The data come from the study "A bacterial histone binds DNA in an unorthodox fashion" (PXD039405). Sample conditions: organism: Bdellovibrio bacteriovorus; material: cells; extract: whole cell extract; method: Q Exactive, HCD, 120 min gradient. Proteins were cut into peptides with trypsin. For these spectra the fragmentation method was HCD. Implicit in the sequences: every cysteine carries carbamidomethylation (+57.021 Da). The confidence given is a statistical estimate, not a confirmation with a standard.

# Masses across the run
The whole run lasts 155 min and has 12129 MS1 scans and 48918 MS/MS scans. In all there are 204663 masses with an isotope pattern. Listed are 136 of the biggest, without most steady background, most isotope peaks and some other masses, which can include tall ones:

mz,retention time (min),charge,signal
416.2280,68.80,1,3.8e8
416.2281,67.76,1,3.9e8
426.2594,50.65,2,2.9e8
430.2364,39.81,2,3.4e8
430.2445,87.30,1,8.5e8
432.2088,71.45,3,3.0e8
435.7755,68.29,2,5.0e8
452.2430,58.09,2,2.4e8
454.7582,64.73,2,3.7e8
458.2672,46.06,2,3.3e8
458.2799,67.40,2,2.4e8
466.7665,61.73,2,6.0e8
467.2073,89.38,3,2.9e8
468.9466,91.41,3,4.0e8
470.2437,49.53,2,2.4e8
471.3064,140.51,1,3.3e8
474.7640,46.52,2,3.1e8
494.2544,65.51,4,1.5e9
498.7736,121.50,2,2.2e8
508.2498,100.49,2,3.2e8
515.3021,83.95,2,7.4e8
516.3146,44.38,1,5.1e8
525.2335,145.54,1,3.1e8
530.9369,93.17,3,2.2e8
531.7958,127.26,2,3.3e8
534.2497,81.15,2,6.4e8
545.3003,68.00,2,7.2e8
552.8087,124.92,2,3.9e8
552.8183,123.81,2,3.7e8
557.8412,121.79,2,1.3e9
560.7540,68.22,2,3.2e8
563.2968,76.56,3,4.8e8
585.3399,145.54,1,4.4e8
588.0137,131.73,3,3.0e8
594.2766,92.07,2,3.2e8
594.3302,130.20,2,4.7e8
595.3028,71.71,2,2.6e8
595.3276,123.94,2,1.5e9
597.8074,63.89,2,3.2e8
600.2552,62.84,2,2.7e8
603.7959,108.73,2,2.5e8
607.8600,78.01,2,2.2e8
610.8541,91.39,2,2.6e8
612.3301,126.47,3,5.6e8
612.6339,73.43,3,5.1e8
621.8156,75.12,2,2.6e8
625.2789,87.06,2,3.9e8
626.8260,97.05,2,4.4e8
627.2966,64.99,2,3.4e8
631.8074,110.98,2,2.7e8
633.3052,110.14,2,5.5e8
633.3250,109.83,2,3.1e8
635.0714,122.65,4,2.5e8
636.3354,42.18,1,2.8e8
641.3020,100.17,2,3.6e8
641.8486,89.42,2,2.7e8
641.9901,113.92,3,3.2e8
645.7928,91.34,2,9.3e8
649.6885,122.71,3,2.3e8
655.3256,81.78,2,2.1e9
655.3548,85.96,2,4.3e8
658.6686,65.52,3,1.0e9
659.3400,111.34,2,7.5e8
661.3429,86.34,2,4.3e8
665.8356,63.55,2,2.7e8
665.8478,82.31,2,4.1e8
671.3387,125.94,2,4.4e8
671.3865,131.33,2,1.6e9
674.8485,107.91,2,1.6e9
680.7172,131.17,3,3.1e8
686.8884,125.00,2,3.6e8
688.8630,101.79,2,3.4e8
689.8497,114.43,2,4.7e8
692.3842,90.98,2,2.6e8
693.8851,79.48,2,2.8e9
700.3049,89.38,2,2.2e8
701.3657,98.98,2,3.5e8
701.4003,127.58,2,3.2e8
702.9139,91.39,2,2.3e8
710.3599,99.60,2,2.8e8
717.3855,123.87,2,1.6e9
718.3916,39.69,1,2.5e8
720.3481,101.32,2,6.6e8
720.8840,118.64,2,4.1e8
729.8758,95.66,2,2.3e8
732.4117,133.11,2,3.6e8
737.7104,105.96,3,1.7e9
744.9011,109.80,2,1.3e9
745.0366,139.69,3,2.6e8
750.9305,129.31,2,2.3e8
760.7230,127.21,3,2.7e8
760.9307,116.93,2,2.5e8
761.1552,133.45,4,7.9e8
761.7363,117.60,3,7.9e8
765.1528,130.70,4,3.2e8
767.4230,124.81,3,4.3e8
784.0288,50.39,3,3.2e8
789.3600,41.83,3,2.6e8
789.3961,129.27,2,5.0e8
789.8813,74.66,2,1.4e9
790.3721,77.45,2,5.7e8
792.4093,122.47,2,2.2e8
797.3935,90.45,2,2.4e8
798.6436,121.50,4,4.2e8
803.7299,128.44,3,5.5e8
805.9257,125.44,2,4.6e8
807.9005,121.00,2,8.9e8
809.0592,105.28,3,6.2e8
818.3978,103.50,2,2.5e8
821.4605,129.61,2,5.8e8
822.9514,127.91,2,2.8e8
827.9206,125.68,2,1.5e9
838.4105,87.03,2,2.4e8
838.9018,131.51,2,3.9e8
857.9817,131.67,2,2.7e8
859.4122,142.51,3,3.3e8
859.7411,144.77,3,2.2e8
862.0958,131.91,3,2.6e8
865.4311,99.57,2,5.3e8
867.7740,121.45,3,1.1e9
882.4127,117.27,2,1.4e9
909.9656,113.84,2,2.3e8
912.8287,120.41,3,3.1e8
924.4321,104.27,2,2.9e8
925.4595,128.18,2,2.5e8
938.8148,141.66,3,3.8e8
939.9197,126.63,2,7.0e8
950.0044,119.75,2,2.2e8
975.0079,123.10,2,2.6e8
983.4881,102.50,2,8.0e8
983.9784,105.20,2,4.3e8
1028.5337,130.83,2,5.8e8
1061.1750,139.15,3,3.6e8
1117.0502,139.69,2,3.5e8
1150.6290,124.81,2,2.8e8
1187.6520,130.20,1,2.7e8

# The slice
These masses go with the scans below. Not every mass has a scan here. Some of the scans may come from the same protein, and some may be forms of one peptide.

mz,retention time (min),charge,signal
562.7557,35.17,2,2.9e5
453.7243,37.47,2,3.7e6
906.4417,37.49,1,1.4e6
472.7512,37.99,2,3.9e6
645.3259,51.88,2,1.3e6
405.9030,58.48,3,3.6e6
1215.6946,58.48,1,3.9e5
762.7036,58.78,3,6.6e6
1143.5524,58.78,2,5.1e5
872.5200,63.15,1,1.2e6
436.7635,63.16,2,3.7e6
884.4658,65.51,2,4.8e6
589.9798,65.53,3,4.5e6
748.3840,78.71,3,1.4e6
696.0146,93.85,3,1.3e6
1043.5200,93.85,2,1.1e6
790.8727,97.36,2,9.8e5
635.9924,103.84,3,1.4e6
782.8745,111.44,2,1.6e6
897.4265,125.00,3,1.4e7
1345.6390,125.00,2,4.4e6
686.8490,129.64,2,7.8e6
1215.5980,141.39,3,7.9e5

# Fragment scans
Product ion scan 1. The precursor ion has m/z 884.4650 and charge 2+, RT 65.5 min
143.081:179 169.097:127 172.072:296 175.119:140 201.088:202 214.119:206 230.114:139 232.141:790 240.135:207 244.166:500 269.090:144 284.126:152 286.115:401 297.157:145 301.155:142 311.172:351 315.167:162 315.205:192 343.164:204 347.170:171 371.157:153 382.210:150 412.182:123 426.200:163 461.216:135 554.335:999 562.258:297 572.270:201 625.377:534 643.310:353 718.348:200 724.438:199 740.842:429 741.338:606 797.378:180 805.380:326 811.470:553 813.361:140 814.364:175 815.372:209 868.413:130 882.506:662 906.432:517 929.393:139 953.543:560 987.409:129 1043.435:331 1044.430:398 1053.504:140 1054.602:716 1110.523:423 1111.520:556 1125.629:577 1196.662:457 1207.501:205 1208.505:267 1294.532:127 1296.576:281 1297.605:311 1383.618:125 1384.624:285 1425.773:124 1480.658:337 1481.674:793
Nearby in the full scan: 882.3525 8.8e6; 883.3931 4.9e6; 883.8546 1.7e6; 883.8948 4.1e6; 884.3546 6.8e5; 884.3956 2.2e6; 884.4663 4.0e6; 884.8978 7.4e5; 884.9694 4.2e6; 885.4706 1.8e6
Top candidate: AAAETQAATAASVAPAAAPK
P(correct): 99%
From: Outer membrane protein beta-barrel domain-containing protein (Bd0101, Q6MRH9)
Identified fragments:
143.081	b2
214.119	b3
230.114	internal AAS
240.135	internal APA
244.166	y2
311.172	internal APAA
315.167	a4
315.205	y3
343.164	b4
426.200	b5-H2O
554.335	y6
572.270	b6
643.310	b7
724.438	y8
797.378	b9-H2O
811.470	y9
868.413	b10-H2O
882.506	y10
953.543	y11
1054.602	y12
1125.629	y13
1196.662	y14
1425.773	y16

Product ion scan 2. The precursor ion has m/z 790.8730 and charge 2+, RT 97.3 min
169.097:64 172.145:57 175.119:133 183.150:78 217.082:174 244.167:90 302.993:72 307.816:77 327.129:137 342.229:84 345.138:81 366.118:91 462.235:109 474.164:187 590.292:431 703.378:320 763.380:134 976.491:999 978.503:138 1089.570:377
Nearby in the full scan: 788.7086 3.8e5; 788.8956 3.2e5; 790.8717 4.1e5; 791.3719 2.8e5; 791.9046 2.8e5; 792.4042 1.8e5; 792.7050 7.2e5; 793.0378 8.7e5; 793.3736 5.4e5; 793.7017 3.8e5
Top candidate: ESQM(ox)IWSLGASAER
P(correct): 99%
From: Outer membrane protein beta-barrel domain-containing protein (Bd0101, Q6MRH9)
Identified fragments:
175.119	y1
217.082	b2
327.129	b3-H2O
345.138	b3
462.235	y4
474.164	b4-H2O
590.292	y6
703.378	y7
976.491	y9
1089.570	y10

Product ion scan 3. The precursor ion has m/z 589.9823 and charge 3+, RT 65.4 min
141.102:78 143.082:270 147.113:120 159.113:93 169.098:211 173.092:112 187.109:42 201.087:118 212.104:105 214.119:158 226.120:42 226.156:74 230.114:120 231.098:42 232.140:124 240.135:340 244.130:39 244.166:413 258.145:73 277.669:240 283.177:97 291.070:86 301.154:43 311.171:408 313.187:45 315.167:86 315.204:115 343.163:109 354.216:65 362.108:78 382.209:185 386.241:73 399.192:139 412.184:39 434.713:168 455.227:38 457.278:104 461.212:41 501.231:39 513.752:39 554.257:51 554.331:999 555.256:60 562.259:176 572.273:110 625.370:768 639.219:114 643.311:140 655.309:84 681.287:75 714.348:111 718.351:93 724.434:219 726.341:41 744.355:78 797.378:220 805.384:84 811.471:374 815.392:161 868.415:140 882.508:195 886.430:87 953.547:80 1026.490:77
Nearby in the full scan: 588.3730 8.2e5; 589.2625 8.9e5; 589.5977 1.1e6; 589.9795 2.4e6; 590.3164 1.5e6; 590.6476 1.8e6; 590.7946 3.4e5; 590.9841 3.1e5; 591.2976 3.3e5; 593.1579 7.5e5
The same neutral mass as scan 1, at another charge and at about the same time. Shared peaks include scan 1's b7, y2, y3, y6, y8, y9, y10 and y11.
Top candidate: AAAETQAATAASVAPAAAPK
P(correct): 99%
From: Outer membrane protein beta-barrel domain-containing protein (Bd0101, Q6MRH9)
Identified fragments:
141.102	internal AP-CO
143.082	b2
147.113	y1
159.113	internal SV-CO
169.098	internal AP
173.092	internal AT
187.109	internal SV
201.087	internal AE
212.104	internal TQ-H2O
214.119	b3
226.120	internal AAT-H2O
226.156	y2-H2O
230.114	internal TQ
231.098	internal ET
240.135	internal APA
244.130	internal AAT
244.166	y2
258.145	internal ASV
277.669	y6++
301.154	internal TQA
311.171	internal APAA
313.187	y7++
315.167	a4
315.204	y3
343.163	b4
386.241	y4
457.278	y5
554.257	b6-H2O
554.331	y6
572.273	b6
625.370	y7
643.311	b7
714.348	b8
724.434	y8
797.378	b9-H2O
811.471	y9
815.392	b9
868.415	b10-H2O
882.508	y10
886.430	b10
953.547	y11
1026.490	b12-H2O

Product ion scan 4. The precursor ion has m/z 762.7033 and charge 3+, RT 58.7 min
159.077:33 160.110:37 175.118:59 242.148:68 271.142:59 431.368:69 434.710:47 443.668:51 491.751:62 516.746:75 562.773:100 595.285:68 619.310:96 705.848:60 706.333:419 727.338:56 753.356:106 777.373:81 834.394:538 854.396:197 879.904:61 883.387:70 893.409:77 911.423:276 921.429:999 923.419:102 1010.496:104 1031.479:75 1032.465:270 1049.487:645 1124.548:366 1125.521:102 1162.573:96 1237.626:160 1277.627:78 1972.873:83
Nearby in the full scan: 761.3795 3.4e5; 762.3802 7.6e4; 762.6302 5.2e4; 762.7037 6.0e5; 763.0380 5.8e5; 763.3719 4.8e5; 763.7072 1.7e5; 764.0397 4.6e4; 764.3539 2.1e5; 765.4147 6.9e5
Top candidate: LQHSESATGVNIQSGASEESVR
P(correct): 99%
From: Outer membrane protein beta-barrel domain-containing protein (Bd0101, Q6MRH9)
Identified fragments:
159.077	internal SA
175.118	y1
242.148	b2
271.142	internal GVN
562.773	b11++
595.285	b5
619.310	y5
706.333	y6
753.356	b7
777.373	y7
834.394	y8
854.396	b8
893.409	b9-H2O
911.423	b9
921.429	y9
1010.496	b10
1031.479	y10-H2O
1032.465	y10-NH3
1049.487	y10
1124.548	b11
1162.573	y11
1237.626	b12

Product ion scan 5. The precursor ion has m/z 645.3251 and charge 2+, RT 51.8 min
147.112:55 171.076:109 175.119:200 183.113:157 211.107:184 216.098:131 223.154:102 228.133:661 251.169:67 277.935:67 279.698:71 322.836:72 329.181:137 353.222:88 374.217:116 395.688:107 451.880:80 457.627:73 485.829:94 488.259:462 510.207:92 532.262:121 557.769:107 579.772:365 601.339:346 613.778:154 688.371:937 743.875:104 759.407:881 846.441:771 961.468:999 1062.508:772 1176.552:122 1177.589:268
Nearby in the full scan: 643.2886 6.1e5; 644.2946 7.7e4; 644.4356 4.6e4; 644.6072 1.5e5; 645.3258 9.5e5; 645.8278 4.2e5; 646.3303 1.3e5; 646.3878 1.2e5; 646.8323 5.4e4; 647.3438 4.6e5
Top candidate: INTSAEMPDLAK
P(correct): 70%
From: hydroxymethylpyrimidine kinase (thiD, A0AAQ1SP25, Leptospira interrogans), if the peptide is right
Identified fragments:
147.112	y1
211.107	b2-NH3
228.133	b2
329.181	b3
579.772	y11-H2O++
961.468	y9
1062.508	y10
1176.552	y11

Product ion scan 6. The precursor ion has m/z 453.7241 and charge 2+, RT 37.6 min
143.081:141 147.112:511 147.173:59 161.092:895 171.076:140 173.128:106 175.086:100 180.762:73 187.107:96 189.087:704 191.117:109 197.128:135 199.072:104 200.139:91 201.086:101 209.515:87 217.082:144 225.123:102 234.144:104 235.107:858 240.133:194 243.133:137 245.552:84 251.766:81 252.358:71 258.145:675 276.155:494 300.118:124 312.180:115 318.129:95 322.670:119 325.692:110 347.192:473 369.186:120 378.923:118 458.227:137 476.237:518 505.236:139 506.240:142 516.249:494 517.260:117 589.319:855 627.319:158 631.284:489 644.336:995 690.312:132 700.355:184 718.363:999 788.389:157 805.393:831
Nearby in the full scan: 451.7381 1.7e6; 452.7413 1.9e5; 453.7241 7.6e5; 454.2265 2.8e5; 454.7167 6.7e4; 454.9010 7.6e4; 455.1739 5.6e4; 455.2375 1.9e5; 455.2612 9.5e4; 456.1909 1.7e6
Top candidate: TSELEAEK
P(correct): 99%
From: Outer membrane protein beta-barrel domain-containing protein (Bd0101, Q6MRH9)
Identified fragments:
147.112	y1
161.092	a2
171.076	b2-H2O
189.087	b2
199.072	internal SE-H2O
201.086	internal EA
217.082	internal SE
225.123	internal EL-H2O
243.133	internal EL
258.145	y2-H2O
276.155	y2
300.118	b3-H2O
318.129	b3
347.192	y3
458.227	y4-H2O
476.237	y4
589.319	y5
700.355	y6-H2O
718.363	y6
805.393	y7

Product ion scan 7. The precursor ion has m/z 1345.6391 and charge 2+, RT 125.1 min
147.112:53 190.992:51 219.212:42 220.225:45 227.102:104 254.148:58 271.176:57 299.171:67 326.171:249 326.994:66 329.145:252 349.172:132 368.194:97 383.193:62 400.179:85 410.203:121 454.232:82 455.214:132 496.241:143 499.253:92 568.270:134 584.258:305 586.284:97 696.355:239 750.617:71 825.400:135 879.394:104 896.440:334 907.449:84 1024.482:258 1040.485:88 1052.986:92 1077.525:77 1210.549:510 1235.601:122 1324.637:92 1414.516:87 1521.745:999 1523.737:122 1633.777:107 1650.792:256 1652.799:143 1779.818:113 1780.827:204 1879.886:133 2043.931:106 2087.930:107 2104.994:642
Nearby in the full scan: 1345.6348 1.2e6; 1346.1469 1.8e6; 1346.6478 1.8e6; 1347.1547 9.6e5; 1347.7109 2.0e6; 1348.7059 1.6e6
Top candidate: VAGAEASPEVEEPTIGEQAESLFSDK
P(correct): 99%
From: Outer membrane protein beta-barrel domain-containing protein (Bd0101, Q6MRH9)
Identified fragments:
147.112	y1
227.102	internal PE
271.176	a4
299.171	b4
326.171	internal PEV
329.145	internal EQA
349.172	y3
410.203	b5-H2O
455.214	internal PEVE
496.241	y4
499.253	b6
568.270	b7-H2O
584.258	internal PEVEE
586.284	b7
696.355	y6
825.400	y7
879.394	y8-NH3
896.440	y8
1024.482	y9
1040.485	b11
1052.986	y19++
1210.549	y11
1521.745	y14
1633.777	y15-NH3
1650.792	y15
1779.818	y16
1780.827	y16 M+1
2087.930	y19-NH3
2104.994	y19

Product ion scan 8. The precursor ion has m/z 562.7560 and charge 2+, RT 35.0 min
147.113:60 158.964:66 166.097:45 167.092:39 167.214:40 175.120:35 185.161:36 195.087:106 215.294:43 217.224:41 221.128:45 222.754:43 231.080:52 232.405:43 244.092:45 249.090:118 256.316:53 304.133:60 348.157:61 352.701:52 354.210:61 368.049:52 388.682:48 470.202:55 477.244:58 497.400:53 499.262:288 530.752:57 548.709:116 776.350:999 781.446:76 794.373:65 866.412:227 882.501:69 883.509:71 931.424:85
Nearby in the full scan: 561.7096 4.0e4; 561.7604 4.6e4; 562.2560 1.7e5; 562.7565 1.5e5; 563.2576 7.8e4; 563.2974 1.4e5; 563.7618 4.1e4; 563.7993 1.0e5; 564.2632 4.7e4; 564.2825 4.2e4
Top candidate: M(ox)TVPSDNTSR via the M+1 peak
P(correct): 35%
From: Outer membrane protein beta-barrel domain-containing protein (Bd0101, Q6MRH9), if the peptide is right
Identified fragments:
175.120	y1
231.080	b2-H2O
249.090	b2
348.157	b3
388.682	y7++
477.244	y4
776.350	y7

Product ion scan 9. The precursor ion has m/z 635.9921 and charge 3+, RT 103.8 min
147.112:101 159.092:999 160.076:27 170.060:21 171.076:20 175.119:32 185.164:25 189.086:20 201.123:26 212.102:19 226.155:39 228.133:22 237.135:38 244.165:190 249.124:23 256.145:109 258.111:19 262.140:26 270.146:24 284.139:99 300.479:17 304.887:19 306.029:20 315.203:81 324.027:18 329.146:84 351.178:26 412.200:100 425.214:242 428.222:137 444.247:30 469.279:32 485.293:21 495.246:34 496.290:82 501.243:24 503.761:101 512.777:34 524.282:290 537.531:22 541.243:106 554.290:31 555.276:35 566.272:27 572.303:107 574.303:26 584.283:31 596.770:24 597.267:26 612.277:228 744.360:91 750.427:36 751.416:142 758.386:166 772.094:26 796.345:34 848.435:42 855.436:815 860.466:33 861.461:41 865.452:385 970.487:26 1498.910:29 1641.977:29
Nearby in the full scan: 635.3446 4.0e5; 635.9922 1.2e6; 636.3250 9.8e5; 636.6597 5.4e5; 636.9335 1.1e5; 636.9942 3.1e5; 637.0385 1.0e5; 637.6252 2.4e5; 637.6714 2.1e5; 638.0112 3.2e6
Top candidate: STVHVLNNWPWQEAPK
P(correct): 99%
From: Peptidase M10 metallopeptidase domain-containing protein (Bd0277, Q6MR24)
Identified fragments:
147.112	y1
159.092	W immonium
171.076	b2-H2O
189.086	b2
201.123	internal TV
226.155	y2-H2O
228.133	internal LN
237.135	internal VH
244.165	y2
256.145	internal WP-CO
258.111	internal QE
270.146	b3-H2O
284.139	internal WP
315.203	y3
329.146	internal QEA
412.200	internal PWQ
425.214	b4
428.222	y7++
444.247	y4
496.290	a5
524.282	b5
541.243	internal PWQE
554.290	y5-H2O
555.276	y5-NH3
572.303	y5
612.277	internal PWQEA
751.416	b7
758.386	y6
855.436	y7
865.452	b8

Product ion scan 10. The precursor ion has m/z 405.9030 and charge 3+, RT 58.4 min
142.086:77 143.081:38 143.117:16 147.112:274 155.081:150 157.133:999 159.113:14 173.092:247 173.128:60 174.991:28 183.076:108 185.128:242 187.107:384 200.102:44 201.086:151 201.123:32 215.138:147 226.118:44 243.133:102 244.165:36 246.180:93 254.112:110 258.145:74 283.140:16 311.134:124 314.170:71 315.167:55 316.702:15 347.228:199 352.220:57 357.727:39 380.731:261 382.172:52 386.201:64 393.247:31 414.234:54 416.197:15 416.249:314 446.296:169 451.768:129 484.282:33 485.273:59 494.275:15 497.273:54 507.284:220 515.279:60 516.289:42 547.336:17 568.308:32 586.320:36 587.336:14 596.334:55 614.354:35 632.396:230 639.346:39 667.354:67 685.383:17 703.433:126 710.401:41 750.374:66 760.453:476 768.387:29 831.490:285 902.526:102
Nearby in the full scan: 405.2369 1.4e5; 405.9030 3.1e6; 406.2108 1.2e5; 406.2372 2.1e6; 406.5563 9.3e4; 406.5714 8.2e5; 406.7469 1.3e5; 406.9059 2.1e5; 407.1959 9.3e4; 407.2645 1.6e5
Top candidate: ELAAKKEAEVK
P(correct): 95%
From: a variant or close relative of Outer membrane protein beta-barrel domain-containing protein (Bd0101, Q6MRH9)
Identified fragments:
147.112	y1
215.138	a2
243.133	b2
246.180	y2
314.170	b3
416.249	y7++
451.768	y8++
685.383	y6-H2O
831.490	y7
902.526	y8

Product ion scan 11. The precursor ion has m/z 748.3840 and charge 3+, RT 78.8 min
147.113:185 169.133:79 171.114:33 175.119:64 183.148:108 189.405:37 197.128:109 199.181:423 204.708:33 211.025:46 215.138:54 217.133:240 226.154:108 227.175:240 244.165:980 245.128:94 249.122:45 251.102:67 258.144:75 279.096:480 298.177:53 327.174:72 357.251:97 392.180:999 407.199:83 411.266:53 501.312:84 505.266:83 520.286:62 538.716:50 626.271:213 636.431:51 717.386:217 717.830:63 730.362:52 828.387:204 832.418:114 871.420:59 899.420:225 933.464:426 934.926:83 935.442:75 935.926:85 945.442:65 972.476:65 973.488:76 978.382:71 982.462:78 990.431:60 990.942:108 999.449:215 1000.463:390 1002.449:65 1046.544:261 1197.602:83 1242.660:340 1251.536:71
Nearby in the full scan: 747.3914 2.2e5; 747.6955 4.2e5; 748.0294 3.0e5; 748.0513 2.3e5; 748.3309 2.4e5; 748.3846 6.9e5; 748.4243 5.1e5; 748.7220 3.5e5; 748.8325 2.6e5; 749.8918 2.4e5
Top candidate: RSPASEAEATPVITDSEGVAVR via the M+1 peak
P(correct): 90%
From: Outer membrane protein beta-barrel domain-containing protein (Bd0101, Q6MRH9)
Identified fragments:
175.119	y1
298.177	internal TPV
501.312	y5
717.386	y7
828.387	b8
832.418	y8
871.420	b17++
899.420	b9
933.464	y9
972.476	a10
982.462	b10-H2O
1000.463	b10
1046.544	y10
1242.660	y12

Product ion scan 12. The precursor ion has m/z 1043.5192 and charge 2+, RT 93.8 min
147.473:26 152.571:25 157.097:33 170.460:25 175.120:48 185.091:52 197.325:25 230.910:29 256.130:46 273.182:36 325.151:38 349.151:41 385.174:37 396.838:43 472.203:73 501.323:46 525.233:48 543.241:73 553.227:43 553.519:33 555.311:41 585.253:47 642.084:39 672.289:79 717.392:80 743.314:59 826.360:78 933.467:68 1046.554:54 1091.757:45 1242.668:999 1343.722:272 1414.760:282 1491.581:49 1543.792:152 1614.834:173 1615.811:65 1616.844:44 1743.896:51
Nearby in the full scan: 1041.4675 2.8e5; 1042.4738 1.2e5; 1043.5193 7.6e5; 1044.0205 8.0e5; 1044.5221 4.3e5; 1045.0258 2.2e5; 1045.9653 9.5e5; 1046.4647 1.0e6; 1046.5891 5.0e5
Top candidate: SPASEAEATPVITDSEGVAVR
P(correct): 99%
From: Outer membrane protein beta-barrel domain-containing protein (Bd0101, Q6MRH9)
Identified fragments:
157.097	a2
175.120	y1
185.091	b2
256.130	b3
325.151	b4-H2O
385.174	internal PASE
472.203	b5
501.323	y5
525.233	b6-H2O
543.241	b6
585.253	internal PASEAE
672.289	b7
717.392	y7
743.314	b8
826.360	b9-H2O
933.467	y9
1046.554	y10
1242.668	y12
1343.722	y13
1414.760	y14
1543.792	y15
1614.834	y16
1743.896	y17

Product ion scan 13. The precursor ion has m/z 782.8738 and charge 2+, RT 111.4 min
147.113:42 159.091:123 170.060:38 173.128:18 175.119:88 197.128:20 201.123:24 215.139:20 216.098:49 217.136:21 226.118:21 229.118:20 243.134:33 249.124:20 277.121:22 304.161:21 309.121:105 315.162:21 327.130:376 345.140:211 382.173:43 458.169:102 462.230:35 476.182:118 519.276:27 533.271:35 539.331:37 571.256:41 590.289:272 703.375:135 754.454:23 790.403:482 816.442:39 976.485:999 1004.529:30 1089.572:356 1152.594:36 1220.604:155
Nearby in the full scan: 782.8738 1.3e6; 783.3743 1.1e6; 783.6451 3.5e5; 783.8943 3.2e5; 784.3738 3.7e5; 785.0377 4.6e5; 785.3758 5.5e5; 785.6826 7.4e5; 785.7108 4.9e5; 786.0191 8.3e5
Compared with scan 2, the neutral mass is about 16.00 Da lighter. The peaks in common include that scan's b3, y1, y4, y6, y7, y9 and y10.
Top candidate: ESQMIWSLGASAER
P(correct): 99%
From: Outer membrane protein beta-barrel domain-containing protein (Bd0101, Q6MRH9)
Identified fragments:
159.091	W immonium
173.128	internal SL-CO
175.119	y1
201.123	internal SL
216.098	internal SQ
304.161	y2
327.130	b3-H2O
345.140	b3
458.169	b4-H2O
462.230	y4
476.182	b4
533.271	y5
571.256	b5-H2O
590.289	y6
703.375	y7
790.403	y8
976.485	y9
1089.572	y10
1220.604	y11

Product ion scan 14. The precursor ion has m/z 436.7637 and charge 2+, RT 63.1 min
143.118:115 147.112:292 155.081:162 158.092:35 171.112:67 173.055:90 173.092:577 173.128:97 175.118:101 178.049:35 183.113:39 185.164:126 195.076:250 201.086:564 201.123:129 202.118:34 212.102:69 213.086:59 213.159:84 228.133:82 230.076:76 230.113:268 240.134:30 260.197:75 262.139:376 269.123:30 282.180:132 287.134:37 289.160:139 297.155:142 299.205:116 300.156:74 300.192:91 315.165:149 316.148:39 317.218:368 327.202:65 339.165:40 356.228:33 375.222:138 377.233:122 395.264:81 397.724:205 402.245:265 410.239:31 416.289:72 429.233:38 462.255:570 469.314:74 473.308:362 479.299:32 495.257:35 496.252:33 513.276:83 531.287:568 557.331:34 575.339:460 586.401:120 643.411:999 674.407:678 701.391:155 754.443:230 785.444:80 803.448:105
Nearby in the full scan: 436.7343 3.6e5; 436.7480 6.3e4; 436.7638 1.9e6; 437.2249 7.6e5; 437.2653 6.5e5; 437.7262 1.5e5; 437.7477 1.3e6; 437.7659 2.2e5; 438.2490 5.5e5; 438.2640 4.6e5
Top candidate: TQGLGVGLK
P(correct): 99%
From: Outer membrane protein beta-barrel domain-containing protein (Bd0101, Q6MRH9)
Identified fragments:
147.112	y1
202.118	a2
212.102	b2-H2O
213.086	b2-NH3
228.133	internal GLG
230.113	b2
260.197	y2
269.123	b3-H2O
287.134	b3
299.205	y3-H2O
300.192	y3-NH3
317.218	y3
327.202	internal GLGV
416.289	y4
473.308	y5
643.411	y7
754.443	y8-NH3

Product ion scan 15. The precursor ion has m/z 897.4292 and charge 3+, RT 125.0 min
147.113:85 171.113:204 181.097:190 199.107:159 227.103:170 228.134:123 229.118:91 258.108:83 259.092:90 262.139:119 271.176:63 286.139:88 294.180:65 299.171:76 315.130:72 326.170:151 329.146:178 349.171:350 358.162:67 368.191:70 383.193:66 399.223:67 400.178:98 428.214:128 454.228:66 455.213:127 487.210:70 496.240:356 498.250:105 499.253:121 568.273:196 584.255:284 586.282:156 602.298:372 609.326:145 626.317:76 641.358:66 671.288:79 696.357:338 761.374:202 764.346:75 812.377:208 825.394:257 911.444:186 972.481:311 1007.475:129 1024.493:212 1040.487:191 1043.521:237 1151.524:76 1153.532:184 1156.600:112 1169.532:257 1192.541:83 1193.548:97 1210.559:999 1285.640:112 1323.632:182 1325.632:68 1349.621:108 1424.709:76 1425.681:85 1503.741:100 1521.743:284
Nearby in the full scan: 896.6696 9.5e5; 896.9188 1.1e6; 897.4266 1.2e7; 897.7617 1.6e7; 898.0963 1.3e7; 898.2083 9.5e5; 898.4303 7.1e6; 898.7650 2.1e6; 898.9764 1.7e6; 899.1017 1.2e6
Same neutral mass as scan 7, in a different charge state and at about the same time. Recurring here: that scan's y1, y3, y4, y6, y7, y9, y11 and y14.
Top candidate: VAGAEASPEVEEPTIGEQAESLFSDK
P(correct): 99%
From: Outer membrane protein beta-barrel domain-containing protein (Bd0101, Q6MRH9)
Identified fragments:
147.113	y1
171.113	b2
181.097	internal PT-H2O
199.107	internal PT
227.103	internal PE
228.134	b3
229.118	internal EV
258.108	internal EQ
259.092	internal EE
262.139	y2
271.176	a4
299.171	b4
315.130	internal GEQ
326.170	internal PEV
329.146	internal EQA
349.171	y3
358.162	internal EVE
428.214	b5
455.213	internal PEVE
496.240	y4
499.253	b6
568.273	b7-H2O
584.255	internal PEVEE
586.282	b7
609.326	y5
626.317	internal PTIGEQ
696.357	y6
761.374	y14++
812.377	b9
825.394	y7
911.444	b10
1007.475	y9-NH3
1024.493	y9
1040.487	b11
1151.524	b12-H2O
1153.532	y10
1169.532	b12
1192.541	y11-H2O
1193.548	y11-H2O M+1
1210.559	y11
1323.632	y12
1349.621	b14-H2O
1503.741	y14-H2O
1521.743	y14

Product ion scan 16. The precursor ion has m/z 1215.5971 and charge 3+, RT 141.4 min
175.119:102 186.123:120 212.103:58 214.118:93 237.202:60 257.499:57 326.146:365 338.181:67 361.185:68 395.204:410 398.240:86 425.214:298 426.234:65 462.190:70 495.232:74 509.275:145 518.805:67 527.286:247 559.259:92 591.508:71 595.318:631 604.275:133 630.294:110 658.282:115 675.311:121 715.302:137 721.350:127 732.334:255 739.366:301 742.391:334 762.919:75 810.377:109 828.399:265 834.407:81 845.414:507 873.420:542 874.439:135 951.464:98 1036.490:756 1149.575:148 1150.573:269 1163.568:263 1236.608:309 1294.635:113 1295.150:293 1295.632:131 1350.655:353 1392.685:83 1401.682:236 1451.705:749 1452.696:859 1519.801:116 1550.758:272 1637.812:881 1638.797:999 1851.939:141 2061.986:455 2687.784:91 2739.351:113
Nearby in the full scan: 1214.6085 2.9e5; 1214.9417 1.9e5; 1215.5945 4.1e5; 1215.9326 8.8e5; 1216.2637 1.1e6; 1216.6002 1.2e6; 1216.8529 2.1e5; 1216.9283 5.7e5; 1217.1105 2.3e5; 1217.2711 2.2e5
Top candidate: NVFDGAAGLPDPGTGLTPNNVSVTNSLYMFSLGYR
P(correct): 99%
From: Outer membrane protein beta-barrel domain-containing protein (Bd0101, Q6MRH9)
Identified fragments:
175.119	y1
186.123	a2
212.103	internal PN
214.118	b2
326.146	internal PNN
338.181	y2
361.185	b3
395.204	y3
425.214	internal PNNV
426.234	internal LTPN
527.286	internal PGTGLT
595.318	y5
604.275	b6
658.282	b7-NH3
675.311	b7
715.302	b8-NH3
732.334	b8
742.391	y6
828.399	b9-NH3
845.414	b9
873.420	y7
1036.490	y8
1149.575	y9
1236.608	y10
1294.635	y24++
1350.655	y11
1451.705	y12
1550.758	y13
1637.812	y14
2061.986	y18

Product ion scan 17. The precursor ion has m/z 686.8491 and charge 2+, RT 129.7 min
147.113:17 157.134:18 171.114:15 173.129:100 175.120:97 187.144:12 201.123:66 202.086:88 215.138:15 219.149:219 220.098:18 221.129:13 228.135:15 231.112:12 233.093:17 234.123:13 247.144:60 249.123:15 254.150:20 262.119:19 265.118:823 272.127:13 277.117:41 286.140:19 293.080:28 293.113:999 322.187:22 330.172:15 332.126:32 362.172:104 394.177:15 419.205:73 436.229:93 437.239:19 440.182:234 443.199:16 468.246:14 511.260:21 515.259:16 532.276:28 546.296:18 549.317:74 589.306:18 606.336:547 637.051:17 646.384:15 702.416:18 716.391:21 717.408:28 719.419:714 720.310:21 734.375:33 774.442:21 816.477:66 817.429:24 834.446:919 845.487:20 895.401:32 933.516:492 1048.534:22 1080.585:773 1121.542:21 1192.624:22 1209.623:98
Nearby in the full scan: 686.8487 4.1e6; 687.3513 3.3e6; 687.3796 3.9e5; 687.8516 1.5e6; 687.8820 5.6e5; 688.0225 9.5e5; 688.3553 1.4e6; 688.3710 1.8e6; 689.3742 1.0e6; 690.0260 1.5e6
Top candidate: YEFVDLGLNFR
P(correct): 99%
From: Outer membrane protein beta-barrel domain-containing protein (Bd0101, Q6MRH9)
Identified fragments:
171.114	internal LG
175.120	y1
219.149	internal FV-CO
228.135	internal LN
234.123	internal NF-CO
247.144	internal FV
249.123	internal EF-CO
262.119	internal NF
265.118	a2
277.117	internal EF
286.140	internal DLG
293.113	b2
322.187	y2
362.172	internal FVD
419.205	y3-NH3
436.229	y3
440.182	b3
549.317	y4
589.306	y5-NH3
606.336	y5
719.419	y6
834.446	y7
933.516	y8
1080.585	y9
1209.623	y10

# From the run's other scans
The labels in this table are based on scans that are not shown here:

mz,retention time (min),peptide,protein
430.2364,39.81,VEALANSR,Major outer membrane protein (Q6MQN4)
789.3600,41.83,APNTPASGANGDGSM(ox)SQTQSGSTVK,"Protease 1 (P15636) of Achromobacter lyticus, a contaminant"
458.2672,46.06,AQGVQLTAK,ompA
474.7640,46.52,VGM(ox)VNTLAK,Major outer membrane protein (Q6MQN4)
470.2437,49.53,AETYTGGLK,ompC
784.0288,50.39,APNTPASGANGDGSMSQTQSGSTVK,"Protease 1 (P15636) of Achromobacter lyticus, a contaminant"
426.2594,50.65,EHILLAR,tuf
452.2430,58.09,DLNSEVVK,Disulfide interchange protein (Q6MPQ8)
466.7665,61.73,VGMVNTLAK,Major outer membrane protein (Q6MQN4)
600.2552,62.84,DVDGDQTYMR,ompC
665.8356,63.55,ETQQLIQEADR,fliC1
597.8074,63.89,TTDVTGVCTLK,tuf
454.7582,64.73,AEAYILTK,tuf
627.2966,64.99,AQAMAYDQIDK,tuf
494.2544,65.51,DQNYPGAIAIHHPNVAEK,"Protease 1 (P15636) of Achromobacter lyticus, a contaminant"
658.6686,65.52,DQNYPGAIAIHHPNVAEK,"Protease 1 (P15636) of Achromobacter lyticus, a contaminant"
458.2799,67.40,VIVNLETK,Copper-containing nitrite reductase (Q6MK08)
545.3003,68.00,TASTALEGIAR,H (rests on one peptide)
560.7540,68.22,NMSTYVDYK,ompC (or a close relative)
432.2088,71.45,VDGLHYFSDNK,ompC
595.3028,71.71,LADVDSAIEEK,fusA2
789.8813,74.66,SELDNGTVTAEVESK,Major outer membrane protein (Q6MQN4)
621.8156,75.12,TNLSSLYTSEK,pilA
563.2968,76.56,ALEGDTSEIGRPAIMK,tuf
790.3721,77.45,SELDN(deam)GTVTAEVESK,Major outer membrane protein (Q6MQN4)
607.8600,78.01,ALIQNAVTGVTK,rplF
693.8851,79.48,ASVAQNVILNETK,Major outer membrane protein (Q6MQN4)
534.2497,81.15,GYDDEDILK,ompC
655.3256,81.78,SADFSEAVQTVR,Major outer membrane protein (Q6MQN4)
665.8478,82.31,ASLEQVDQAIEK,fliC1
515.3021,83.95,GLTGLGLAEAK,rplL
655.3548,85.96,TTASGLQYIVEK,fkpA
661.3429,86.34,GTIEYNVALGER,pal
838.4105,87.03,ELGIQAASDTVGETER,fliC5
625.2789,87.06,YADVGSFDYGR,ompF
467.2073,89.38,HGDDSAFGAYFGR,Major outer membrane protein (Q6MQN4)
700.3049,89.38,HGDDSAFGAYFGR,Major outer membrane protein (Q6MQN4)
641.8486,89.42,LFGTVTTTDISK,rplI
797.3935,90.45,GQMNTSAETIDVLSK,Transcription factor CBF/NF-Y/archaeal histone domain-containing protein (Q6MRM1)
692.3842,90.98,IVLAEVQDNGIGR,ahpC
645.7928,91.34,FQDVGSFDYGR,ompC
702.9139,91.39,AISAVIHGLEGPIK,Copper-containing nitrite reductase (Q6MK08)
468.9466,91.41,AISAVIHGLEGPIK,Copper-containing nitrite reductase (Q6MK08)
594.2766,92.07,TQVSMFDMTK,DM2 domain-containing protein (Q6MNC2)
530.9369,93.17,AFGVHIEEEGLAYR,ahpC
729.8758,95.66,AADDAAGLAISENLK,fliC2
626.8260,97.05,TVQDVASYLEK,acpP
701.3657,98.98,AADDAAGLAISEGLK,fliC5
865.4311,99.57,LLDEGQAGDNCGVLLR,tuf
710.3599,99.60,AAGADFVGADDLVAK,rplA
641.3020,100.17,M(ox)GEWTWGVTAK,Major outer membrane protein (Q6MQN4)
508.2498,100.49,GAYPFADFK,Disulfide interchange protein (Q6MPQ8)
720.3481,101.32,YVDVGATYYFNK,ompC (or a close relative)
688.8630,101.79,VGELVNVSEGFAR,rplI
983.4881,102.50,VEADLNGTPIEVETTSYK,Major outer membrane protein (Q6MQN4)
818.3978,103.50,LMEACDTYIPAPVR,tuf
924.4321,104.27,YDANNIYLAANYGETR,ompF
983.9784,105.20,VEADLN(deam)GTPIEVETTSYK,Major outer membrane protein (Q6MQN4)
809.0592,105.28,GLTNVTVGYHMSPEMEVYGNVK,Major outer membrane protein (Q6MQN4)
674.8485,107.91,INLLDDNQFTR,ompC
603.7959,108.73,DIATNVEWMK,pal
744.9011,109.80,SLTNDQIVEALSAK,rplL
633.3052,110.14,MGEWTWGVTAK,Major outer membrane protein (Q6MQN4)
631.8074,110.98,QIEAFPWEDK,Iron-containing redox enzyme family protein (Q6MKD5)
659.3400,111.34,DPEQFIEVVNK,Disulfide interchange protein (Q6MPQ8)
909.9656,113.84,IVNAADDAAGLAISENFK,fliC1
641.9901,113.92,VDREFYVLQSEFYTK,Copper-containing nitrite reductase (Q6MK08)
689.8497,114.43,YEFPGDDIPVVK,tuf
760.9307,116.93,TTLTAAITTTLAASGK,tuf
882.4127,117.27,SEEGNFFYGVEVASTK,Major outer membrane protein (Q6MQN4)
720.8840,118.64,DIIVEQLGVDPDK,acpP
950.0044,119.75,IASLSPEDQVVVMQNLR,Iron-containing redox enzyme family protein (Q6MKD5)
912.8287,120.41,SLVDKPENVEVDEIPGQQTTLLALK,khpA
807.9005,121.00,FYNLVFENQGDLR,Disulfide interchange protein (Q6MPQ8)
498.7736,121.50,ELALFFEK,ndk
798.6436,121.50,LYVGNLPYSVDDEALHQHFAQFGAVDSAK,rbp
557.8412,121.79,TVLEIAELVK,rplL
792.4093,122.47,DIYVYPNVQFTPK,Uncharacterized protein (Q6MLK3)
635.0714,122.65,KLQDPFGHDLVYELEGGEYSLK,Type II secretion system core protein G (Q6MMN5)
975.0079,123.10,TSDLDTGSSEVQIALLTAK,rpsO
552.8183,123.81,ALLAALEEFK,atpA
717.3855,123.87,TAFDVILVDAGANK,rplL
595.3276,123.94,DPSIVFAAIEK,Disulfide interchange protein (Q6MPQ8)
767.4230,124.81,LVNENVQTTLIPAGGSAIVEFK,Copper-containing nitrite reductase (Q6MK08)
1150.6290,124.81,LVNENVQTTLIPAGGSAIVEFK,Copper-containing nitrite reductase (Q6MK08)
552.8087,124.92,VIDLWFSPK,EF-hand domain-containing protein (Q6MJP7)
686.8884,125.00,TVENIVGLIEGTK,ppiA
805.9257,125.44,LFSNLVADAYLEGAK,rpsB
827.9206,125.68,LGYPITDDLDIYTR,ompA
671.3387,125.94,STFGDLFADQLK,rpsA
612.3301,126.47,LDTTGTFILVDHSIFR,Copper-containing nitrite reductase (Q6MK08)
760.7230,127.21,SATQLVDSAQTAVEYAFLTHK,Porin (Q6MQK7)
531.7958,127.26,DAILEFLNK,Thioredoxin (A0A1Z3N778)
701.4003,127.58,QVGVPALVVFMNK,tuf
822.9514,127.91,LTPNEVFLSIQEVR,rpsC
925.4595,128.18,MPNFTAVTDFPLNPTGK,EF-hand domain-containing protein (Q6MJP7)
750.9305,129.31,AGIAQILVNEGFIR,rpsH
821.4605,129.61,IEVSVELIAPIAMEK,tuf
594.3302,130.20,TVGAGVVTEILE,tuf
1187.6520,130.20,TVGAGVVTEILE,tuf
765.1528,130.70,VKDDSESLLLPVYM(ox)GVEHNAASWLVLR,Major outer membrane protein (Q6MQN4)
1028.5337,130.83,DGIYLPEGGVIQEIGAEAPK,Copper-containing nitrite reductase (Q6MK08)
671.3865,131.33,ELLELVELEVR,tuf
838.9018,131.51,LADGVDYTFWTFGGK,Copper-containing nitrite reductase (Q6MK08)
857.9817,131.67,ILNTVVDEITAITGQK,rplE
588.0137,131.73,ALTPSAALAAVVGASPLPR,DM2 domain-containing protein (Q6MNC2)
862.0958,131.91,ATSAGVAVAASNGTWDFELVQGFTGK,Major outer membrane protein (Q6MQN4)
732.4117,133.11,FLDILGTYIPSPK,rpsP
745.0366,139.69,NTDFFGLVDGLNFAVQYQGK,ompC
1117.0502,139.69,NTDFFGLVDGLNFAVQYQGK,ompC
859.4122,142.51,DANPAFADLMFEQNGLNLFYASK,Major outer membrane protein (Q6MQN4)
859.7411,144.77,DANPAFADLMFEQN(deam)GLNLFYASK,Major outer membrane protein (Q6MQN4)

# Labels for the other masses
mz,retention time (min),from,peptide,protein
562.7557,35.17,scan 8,M(ox)TVPSDNTSR via the M+1 peak (only a guess),"Outer membrane protein beta-barrel domain-containing protein (Q6MRH9), if the peptide is right"
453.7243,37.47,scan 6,TSELEAEK,Outer membrane protein beta-barrel domain-containing protein (Q6MRH9)
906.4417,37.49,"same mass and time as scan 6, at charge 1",TSELEAEK,Outer membrane protein beta-barrel domain-containing protein (Q6MRH9)
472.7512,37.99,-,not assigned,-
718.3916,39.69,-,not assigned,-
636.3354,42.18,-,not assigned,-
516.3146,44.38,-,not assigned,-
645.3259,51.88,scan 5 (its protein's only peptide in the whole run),INTSAEMPDLAK (uncertain),"thiD, if the peptide is right (rests on one peptide)"
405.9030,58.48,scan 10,ELAAKKEAEVK,a variant or close relative of Outer membrane protein beta-barrel domain-containing protein (Q6MRH9)
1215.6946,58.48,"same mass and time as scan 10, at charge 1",ELAAKKEAEVK,a variant or close relative of Outer membrane protein beta-barrel domain-containing protein (Q6MRH9)
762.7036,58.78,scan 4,LQHSESATGVNIQSGASEESVR,Outer membrane protein beta-barrel domain-containing protein (Q6MRH9)
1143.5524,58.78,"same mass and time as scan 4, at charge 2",LQHSESATGVNIQSGASEESVR,Outer membrane protein beta-barrel domain-containing protein (Q6MRH9)
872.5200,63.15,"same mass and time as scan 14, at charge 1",TQGLGVGLK,Outer membrane protein beta-barrel domain-containing protein (Q6MRH9)
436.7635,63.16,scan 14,TQGLGVGLK,Outer membrane protein beta-barrel domain-containing protein (Q6MRH9)
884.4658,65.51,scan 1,AAAETQAATAASVAPAAAPK,Outer membrane protein beta-barrel domain-containing protein (Q6MRH9)
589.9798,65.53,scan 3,AAAETQAATAASVAPAAAPK,Outer membrane protein beta-barrel domain-containing protein (Q6MRH9)
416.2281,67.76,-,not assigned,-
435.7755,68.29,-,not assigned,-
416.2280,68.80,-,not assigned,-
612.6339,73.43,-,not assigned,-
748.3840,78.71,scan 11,RSPASEAEATPVITDSEGVAVR via the M+1 peak,Outer membrane protein beta-barrel domain-containing protein (Q6MRH9)
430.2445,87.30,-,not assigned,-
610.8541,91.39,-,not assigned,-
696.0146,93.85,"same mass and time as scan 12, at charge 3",SPASEAEATPVITDSEGVAVR,Outer membrane protein beta-barrel domain-containing protein (Q6MRH9)
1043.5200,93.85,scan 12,SPASEAEATPVITDSEGVAVR,Outer membrane protein beta-barrel domain-containing protein (Q6MRH9)
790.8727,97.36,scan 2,ESQM(ox)IWSLGASAER,Outer membrane protein beta-barrel domain-containing protein (Q6MRH9)
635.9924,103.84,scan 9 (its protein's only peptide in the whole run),STVHVLNNWPWQEAPK,Peptidase M10 metallopeptidase domain-containing protein (Q6MR24) (rests on one peptide)
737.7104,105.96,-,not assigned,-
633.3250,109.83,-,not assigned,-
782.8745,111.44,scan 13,ESQMIWSLGASAER,Outer membrane protein beta-barrel domain-containing protein (Q6MRH9)
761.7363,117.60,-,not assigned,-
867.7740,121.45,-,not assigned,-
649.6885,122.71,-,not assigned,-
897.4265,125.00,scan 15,VAGAEASPEVEEPTIGEQAESLFSDK,Outer membrane protein beta-barrel domain-containing protein (Q6MRH9)
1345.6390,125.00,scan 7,VAGAEASPEVEEPTIGEQAESLFSDK,Outer membrane protein beta-barrel domain-containing protein (Q6MRH9)
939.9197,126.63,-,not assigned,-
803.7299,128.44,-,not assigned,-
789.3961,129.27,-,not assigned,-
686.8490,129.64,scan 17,YEFVDLGLNFR,Outer membrane protein beta-barrel domain-containing protein (Q6MRH9)
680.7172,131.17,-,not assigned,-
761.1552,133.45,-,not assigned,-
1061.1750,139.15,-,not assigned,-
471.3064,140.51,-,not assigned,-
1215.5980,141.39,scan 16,NVFDGAAGLPDPGTGLTPNNVSVTNSLYMFSLGYR,Outer membrane protein beta-barrel domain-containing protein (Q6MRH9)
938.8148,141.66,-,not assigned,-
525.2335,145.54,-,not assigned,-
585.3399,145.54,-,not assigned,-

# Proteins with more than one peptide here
- Scans 1, 2, 3, 4, 6, 7, 10, 11, 12, 13, 14, 15, 16 and 17: 11 peptides of Outer membrane protein beta-barrel domain-containing protein (Bd0101, Q6MRH9) or of its close relatives. Scan 8 may belong here too.